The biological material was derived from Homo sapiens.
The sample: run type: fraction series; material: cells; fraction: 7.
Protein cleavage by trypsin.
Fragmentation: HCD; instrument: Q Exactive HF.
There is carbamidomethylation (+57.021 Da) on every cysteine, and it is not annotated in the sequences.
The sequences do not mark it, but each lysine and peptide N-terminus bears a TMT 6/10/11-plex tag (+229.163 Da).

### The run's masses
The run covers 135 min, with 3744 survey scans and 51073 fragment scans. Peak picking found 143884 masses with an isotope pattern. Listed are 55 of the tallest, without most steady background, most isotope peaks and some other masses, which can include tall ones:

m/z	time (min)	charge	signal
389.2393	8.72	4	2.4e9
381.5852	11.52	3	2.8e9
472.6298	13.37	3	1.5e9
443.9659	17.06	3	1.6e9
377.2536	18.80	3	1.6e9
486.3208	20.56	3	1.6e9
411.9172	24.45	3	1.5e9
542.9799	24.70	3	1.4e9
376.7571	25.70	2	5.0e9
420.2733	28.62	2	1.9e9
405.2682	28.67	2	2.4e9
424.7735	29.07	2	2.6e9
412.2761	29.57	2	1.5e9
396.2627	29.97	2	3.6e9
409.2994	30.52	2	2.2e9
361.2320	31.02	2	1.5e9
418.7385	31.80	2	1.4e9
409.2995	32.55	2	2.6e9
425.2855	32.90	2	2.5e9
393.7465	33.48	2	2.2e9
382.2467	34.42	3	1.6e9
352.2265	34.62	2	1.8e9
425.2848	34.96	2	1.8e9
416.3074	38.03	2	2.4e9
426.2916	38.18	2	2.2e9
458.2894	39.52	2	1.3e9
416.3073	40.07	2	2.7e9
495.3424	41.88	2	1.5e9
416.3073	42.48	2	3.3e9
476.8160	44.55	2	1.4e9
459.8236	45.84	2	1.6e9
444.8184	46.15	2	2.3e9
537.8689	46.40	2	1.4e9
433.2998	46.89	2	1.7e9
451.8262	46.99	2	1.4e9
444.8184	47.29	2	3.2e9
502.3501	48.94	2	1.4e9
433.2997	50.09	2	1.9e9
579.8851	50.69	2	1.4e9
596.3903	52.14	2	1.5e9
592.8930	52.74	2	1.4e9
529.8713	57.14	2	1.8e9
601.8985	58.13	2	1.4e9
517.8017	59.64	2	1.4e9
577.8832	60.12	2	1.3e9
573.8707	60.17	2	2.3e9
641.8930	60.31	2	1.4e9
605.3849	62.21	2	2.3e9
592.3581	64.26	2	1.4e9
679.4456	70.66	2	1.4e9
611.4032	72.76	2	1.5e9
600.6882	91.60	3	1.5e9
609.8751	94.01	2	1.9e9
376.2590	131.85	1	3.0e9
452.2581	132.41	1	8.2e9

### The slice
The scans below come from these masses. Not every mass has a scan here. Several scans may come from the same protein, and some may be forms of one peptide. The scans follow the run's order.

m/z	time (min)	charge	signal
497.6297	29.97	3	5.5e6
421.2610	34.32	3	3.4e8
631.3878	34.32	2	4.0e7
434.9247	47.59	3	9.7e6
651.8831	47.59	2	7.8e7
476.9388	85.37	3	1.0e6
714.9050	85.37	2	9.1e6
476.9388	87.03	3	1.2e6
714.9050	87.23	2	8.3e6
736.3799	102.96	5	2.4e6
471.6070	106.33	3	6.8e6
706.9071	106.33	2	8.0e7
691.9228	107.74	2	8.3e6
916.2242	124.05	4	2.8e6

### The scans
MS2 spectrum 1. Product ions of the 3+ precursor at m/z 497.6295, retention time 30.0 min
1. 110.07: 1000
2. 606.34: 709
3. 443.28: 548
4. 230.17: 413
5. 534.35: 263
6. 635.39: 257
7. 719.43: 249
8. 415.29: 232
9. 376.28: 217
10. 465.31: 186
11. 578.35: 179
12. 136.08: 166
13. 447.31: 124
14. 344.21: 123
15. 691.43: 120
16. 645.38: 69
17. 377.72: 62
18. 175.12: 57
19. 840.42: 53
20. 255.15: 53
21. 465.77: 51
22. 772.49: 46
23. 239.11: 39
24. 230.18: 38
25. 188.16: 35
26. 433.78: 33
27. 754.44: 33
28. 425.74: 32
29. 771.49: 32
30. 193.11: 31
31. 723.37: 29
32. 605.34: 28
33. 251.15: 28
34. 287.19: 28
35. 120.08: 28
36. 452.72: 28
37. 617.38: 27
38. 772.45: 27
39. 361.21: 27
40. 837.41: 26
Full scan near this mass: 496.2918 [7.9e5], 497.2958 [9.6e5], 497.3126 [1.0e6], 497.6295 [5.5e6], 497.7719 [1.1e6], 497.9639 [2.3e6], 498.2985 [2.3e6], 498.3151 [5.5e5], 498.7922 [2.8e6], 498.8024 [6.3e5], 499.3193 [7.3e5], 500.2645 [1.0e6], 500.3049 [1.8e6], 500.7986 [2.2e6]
Top hit: GGVYLHTSAK, 99%
Source protein: TBC1 domain family member 17 (TBC1D17, Q9HA65)
Identified fragments:
imm H: 110.07
imm Y: 136.08
cleaved tag: 230.17
int. HT: 239.11
int. LH: 251.15
b1: 287.19
b2: 344.21
y1: 376.28
y5-H2O²⁺: 377.72
a3: 415.29
b3: 443.28
y2: 447.31
y3: 534.35
a4: 578.35
b4: 606.34
y4-H2O: 617.38
y4: 635.39
a5: 691.43
b5: 719.43
y5-H2O: 754.44
y5: 772.45

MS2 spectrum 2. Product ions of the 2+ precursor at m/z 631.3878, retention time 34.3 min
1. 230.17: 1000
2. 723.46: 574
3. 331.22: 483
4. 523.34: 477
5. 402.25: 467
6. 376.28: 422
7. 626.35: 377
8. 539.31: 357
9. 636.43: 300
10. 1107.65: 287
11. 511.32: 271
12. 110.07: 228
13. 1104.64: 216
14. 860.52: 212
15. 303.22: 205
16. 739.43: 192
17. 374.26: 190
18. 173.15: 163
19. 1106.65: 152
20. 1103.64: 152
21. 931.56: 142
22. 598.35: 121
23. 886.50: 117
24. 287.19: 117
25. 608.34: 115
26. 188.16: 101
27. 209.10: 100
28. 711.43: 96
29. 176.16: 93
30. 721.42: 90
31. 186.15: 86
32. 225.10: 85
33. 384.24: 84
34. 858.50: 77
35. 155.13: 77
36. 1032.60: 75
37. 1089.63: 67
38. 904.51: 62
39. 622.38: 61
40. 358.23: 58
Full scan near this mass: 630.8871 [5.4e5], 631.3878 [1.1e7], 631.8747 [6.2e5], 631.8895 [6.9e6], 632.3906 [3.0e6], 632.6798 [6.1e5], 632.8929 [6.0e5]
Top hit: TAHSLFK, 99%
Source protein: Exportin-2 (CSE1L, P55060)
Identified fragments:
imm H: 110.07
int. AH: 209.10
int. HS: 225.10
cleaved tag: 230.17
a1: 303.22
b1: 331.22
a2: 374.26
y1: 376.28
b2-H2O: 384.24
b2: 402.25
a3: 511.32
y2: 523.34
b3: 539.31
a4: 598.35
b4-H2O: 608.34
precursor-H2O²⁺: 622.38
b4: 626.35
y3: 636.43
a5: 711.43
b5-H2O: 721.42
y4: 723.46
b5: 739.43
a6: 858.50
y5: 860.52
b6: 886.50
y6: 931.56

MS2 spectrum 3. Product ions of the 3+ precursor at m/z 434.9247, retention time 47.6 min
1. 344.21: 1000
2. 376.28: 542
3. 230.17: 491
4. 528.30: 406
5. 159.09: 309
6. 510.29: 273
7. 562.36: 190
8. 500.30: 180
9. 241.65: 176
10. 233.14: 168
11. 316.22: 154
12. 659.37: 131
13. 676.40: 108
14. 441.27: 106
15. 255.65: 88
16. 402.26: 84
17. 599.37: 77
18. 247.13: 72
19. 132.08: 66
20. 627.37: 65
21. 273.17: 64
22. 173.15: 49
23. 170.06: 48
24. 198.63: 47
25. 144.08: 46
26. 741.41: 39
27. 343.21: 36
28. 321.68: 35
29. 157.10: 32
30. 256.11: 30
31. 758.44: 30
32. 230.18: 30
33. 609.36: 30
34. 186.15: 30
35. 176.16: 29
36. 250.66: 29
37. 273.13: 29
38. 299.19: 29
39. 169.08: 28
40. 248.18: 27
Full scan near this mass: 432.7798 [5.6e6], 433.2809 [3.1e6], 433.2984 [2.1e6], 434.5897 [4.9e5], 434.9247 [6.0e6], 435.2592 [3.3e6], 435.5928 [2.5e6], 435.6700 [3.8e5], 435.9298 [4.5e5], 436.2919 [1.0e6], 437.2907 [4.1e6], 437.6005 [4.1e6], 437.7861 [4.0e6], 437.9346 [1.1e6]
Top hit: NPSVNWK, 99%
Source protein: Exportin-2 (CSE1L, P55060)
Identified fragments:
imm W: 159.09
cleaved tag: 230.17
y2-NH3²⁺: 273.17
a1: 316.22
b1: 344.21
y1: 376.28
b2: 441.27
a3: 500.30
b3-H2O: 510.29
b3: 528.30
y2: 562.36
a4: 599.37
b4-H2O: 609.36
b4: 627.37
y3-NH3: 659.37
y3: 676.40
b5: 741.41
y4-NH3: 758.44

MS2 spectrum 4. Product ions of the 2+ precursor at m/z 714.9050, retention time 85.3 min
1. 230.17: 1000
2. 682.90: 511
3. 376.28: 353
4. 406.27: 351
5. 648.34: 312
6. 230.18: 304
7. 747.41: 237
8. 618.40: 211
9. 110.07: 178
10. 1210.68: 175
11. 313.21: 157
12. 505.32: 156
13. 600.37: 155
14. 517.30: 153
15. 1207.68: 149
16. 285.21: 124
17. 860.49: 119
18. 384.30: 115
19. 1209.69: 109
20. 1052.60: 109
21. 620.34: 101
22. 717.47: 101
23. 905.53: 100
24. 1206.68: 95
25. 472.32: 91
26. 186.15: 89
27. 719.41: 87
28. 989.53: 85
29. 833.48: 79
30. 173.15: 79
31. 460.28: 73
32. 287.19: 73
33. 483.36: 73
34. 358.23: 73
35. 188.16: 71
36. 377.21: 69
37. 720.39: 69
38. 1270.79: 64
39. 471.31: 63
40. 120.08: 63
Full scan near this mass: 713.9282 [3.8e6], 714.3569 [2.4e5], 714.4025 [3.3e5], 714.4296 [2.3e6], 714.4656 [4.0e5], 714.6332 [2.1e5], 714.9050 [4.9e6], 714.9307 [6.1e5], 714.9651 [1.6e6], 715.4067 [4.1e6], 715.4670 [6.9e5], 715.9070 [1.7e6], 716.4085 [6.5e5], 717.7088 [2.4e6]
Top hit: M(ox)FGMVLEK, 99%
Source protein: Exportin-2 (CSE1L, P55060)
Identified fragments:
imm F: 120.08
cleaved tag: 230.17
y1: 376.28
b1: 377.21
b2-CH4SO: 460.28
y2: 505.32
b3-CH4SO: 517.30
y3: 618.40
b4-CH4SO: 648.34
precursor-CH4SO²⁺: 682.90
y4: 717.47
b5-CH4SO: 747.41
b6-CH4SO: 860.49
y6: 905.53
b7-CH4SO: 989.53
y7: 1052.60

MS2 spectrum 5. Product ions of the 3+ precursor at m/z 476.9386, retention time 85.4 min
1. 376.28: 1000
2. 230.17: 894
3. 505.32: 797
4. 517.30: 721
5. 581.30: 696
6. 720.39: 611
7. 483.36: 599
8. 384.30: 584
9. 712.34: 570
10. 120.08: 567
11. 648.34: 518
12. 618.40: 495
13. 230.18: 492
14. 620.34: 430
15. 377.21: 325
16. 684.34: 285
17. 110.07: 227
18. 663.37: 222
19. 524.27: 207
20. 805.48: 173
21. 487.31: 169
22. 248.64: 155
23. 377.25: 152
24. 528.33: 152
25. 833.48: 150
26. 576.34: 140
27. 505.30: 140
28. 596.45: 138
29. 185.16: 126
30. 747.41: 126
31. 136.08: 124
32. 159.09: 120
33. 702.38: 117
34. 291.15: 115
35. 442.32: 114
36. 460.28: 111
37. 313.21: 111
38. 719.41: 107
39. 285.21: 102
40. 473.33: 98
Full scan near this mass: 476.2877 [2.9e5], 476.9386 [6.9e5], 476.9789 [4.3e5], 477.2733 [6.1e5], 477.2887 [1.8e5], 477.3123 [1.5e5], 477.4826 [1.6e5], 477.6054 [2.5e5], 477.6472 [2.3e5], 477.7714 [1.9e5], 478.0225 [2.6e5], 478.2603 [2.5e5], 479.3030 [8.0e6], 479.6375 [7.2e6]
Same neutral mass as scan 4, at another charge and at about the same time. Shared peaks include that scan's b1, y1, y2 and y3.
Top hit: M(ox)FGMVLEK, 99%
Source protein: Exportin-2 (CSE1L, P55060)
Identified fragments:
imm F: 120.08
cleaved tag: 230.17
y1: 376.28
b1: 377.21
b2-CH4SO: 460.28
y2-H2O: 487.31
y2: 505.32
b3-CH4SO: 517.30
b2: 524.27
b3: 581.30
y3: 618.40
b4-CH4SO: 648.34
a4: 684.34
b4: 712.34
b5-CH4SO: 747.41

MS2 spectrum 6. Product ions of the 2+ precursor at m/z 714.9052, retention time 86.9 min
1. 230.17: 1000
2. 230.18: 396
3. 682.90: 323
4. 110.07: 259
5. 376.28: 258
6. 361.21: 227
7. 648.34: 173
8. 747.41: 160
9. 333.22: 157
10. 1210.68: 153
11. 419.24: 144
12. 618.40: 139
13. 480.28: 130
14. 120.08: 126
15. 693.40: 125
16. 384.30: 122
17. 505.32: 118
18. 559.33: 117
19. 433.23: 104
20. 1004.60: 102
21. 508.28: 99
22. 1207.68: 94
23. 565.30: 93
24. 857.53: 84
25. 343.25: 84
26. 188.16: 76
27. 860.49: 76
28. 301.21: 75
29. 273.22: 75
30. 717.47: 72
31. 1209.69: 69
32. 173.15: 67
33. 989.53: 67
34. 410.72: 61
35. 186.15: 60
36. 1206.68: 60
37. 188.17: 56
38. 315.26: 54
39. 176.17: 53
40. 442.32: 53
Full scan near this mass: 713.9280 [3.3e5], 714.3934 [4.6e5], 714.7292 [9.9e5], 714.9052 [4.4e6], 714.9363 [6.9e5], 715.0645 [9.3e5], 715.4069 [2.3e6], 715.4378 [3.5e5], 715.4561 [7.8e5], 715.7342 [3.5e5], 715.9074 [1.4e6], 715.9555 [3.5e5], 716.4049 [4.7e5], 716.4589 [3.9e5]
The same precursor as scan 4, but 2 min later. A modification may sit on another residue here, which would move the fragments between the two sites. Shared peaks include scan 4's y1, y2, y3 and y4.
Top hit: MFGM(ox)VLEK, 99%
Source protein: Exportin-2 (CSE1L, P55060)
Identified fragments:
imm F: 120.08
cleaved tag: 230.17
a1: 333.22
b1: 361.21
y1: 376.28
a2: 480.28
y2: 505.32
b2: 508.28
b3: 565.30
y3: 618.40
b4-CH4SO: 648.34
precursor-CH4SO²⁺: 682.90
y4: 717.47
b5-CH4SO: 747.41
y6-CH4SO: 857.53
b6-CH4SO: 860.49
b7-CH4SO: 989.53
y7-CH4SO: 1004.60

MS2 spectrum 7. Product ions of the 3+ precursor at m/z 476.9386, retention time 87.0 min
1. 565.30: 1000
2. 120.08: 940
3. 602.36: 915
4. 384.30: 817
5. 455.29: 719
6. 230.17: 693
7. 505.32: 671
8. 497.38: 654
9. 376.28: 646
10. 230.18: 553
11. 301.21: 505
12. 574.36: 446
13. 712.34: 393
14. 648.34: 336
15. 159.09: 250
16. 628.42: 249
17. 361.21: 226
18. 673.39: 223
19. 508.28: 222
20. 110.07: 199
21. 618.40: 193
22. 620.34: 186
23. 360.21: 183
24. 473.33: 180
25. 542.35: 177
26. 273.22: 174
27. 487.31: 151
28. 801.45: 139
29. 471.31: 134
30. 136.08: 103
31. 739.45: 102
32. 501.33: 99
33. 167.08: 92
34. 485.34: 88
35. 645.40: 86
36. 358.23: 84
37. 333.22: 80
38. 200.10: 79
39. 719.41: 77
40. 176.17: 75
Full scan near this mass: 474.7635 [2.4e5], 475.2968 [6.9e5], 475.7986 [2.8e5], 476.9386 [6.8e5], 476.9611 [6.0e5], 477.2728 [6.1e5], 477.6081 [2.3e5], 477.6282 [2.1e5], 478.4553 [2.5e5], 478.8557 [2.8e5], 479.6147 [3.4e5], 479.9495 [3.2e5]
The same precursor as scan 5, but 2 min later. A modification may sit on another residue here, which would move the fragments between the two sites. The peaks in common include scan 5's b4, y1, y2 and y3.
Top hit: MFGM(ox)VLEK, 99%
Source protein: Exportin-2 (CSE1L, P55060)
Identified fragments:
imm F: 120.08
cleaved tag: 230.17
a1: 333.22
b1: 361.21
y1: 376.28
y2-H2O: 487.31
y2: 505.32
b2: 508.28
b3: 565.30
y3: 618.40
b4-CH4SO: 648.34
b4: 712.34

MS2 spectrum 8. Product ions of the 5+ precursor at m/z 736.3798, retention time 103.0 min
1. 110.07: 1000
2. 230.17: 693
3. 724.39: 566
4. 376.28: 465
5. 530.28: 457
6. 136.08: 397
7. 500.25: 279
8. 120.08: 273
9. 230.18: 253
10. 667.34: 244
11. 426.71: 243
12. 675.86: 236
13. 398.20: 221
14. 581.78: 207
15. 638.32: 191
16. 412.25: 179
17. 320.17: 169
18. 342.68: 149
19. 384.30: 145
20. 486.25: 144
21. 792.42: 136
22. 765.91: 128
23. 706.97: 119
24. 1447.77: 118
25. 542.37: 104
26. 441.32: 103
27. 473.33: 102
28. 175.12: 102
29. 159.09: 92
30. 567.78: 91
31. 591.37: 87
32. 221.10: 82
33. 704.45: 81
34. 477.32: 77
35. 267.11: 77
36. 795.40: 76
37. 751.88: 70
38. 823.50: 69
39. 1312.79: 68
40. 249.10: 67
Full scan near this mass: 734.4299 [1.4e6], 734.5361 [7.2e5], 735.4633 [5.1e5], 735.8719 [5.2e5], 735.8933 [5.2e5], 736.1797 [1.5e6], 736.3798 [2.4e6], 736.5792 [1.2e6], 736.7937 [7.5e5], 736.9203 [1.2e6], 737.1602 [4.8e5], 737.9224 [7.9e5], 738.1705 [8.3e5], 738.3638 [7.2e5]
Top hit: ANDHQGFYLLNSIIEHM(ox)PPESVDQYRK as its M+2 isotope, 90%
Source protein: Exportin-2 (CSE1L, P55060)
Identified fragments:
imm H: 110.07
imm F: 120.08
imm Y: 136.08
cleaved tag: 230.17
int. EH-H2O: 249.10
int. EH: 267.11
int. YR: 320.17
y1: 376.28
b5²⁺: 398.20
y4²⁺: 412.25
b6²⁺: 426.71
b7²⁺: 500.25
b3: 530.28
b8²⁺: 581.78
b9²⁺: 638.32
b4: 667.34
y9²⁺: 675.86
y10²⁺: 724.39
b11²⁺: 751.88
b5: 795.40
y4: 823.50
y10: 1447.77

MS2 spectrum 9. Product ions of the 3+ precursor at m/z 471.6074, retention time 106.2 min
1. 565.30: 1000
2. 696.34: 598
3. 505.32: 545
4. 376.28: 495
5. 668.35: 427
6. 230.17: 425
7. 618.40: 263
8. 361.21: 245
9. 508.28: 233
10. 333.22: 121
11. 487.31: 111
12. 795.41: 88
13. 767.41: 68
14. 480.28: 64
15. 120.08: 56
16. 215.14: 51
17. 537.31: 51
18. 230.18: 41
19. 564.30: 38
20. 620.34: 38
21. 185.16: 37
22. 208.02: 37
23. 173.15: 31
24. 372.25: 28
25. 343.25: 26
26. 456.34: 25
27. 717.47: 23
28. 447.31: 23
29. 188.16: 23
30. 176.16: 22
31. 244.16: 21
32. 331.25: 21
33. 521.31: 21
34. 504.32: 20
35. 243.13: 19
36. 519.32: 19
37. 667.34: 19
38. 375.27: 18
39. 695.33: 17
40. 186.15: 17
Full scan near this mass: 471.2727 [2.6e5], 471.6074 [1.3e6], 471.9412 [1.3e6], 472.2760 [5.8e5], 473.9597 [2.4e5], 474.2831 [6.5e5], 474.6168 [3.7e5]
Relative to scan 5, this peptide measures about 15.99 Da lighter. The peaks in common include that scan's y1, y2 and y3. Moved by the same mass: that scan's b1 to 361.21, b2 to 508.28, b3 to 565.30, b4 to 696.34.
Top hit: MFGMVLEK, 99%
Source protein: Exportin-2 (CSE1L, P55060)
Identified fragments:
imm F: 120.08
int. LE-CO: 215.14
cleaved tag: 230.17
int. LE: 243.13
y2-H2O²⁺: 244.16
a1: 333.22
b1: 361.21
y1: 376.28
a2: 480.28
y2-H2O: 487.31
y2: 505.32
b2: 508.28
a3: 537.31
b3: 565.30
y3: 618.40
a4: 668.35
b4: 696.34
y4: 717.47
a5: 767.41
b5: 795.41

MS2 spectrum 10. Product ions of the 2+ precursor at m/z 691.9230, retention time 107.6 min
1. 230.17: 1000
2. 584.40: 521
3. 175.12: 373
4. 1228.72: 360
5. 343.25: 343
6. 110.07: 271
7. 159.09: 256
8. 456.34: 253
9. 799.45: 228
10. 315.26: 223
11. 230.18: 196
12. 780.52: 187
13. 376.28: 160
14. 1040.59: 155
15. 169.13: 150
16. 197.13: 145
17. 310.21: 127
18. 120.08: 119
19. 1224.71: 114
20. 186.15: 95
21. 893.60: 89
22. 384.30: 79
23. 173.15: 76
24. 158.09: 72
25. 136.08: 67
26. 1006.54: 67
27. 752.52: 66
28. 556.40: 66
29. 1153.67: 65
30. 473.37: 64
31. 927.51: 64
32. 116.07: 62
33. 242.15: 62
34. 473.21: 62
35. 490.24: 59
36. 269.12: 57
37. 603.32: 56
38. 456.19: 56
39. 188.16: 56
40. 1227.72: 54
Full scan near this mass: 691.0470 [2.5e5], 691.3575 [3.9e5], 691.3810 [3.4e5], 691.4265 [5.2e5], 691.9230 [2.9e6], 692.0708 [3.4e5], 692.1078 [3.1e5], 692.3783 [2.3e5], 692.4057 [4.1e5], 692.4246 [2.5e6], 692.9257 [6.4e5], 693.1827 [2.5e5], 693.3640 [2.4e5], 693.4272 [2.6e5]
Top hit: LLQPVLWER, 99%
Source protein: Exportin-2 (CSE1L, P55060)
Identified fragments:
y1-NH3: 158.09
imm W: 159.09
int. PV-CO: 169.13
y1: 175.12
int. PV: 197.13
cleaved tag: 230.17
int. LQ: 242.15
int. PVL: 310.21
a1: 315.26
b1: 343.25
b2: 456.34
y3-NH3: 473.21
y3: 490.24
a3: 556.40
b3: 584.40
y4: 603.32
a5: 752.52
b5: 780.52
y6: 799.45
b6: 893.60
y7: 927.51
y8: 1040.59

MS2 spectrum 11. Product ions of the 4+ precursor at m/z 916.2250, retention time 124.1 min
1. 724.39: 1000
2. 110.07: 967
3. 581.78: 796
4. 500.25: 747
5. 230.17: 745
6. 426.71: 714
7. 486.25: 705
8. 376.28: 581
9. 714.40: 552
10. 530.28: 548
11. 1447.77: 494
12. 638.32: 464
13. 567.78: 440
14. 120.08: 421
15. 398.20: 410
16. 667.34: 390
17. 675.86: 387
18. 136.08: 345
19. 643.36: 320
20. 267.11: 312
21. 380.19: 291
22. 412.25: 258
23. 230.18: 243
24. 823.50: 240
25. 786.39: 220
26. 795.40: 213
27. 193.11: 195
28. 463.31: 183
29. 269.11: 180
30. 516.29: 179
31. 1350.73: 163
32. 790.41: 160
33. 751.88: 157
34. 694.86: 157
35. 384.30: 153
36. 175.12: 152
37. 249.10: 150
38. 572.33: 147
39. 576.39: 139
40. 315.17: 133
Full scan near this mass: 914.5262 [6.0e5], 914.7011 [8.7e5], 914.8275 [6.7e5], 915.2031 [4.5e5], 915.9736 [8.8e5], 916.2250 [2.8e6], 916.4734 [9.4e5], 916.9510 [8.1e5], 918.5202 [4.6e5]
Top hit: ANDHQGFYLLNSIIEHMPPESVDQYRK as its M+2 isotope, 99%
Source protein: Exportin-2 (CSE1L, P55060)
Identified fragments:
imm H: 110.07
imm F: 120.08
imm Y: 136.08
cleaved tag: 230.17
int. EH-H2O: 249.10
int. EH: 267.11
int. HM: 269.11
int. LNS: 315.17
y1: 376.28
int. IEH: 380.19
b5²⁺: 398.20
y4²⁺: 412.25
b6²⁺: 426.71
b7²⁺: 500.25
b3: 530.28
b8²⁺: 581.78
b9²⁺: 638.32
b4: 667.34
y9²⁺: 675.86
b10²⁺: 694.86
y10²⁺: 724.39
b11²⁺: 751.88
b12-H2O²⁺: 786.39
b5: 795.40
y4: 823.50
y9: 1350.73
y10: 1447.77

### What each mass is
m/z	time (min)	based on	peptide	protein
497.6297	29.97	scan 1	GGVYLHTSAK	TBC1D17
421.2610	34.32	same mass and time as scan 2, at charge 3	TAHSLFK	CSE1L
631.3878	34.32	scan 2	TAHSLFK	CSE1L
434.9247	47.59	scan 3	NPSVNWK	CSE1L
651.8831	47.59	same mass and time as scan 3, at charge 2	NPSVNWK	CSE1L
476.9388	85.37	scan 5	M(ox)FGMVLEK	CSE1L
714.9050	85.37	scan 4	M(ox)FGMVLEK	CSE1L
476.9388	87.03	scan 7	MFGM(ox)VLEK	CSE1L
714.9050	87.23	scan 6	MFGM(ox)VLEK	CSE1L
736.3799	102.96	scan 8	ANDHQGFYLLNSIIEHM(ox)PPESVDQYRK as its M+2 isotope	CSE1L
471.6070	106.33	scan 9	MFGMVLEK	CSE1L
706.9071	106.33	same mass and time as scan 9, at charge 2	MFGMVLEK	CSE1L
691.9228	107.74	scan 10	LLQPVLWER	CSE1L
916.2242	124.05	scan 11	ANDHQGFYLLNSIIEHMPPESVDQYRK as its M+2 isotope	CSE1L

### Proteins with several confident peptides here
- Scans 2, 3, 4, 5, 6, 7, 8, 9, 10 and 11: 5 peptides of Exportin-2 (CSE1L, P55060). These scans cover residues 152-158, 419-425, 689-697, 742-768 and 817-824 of its 971 residues.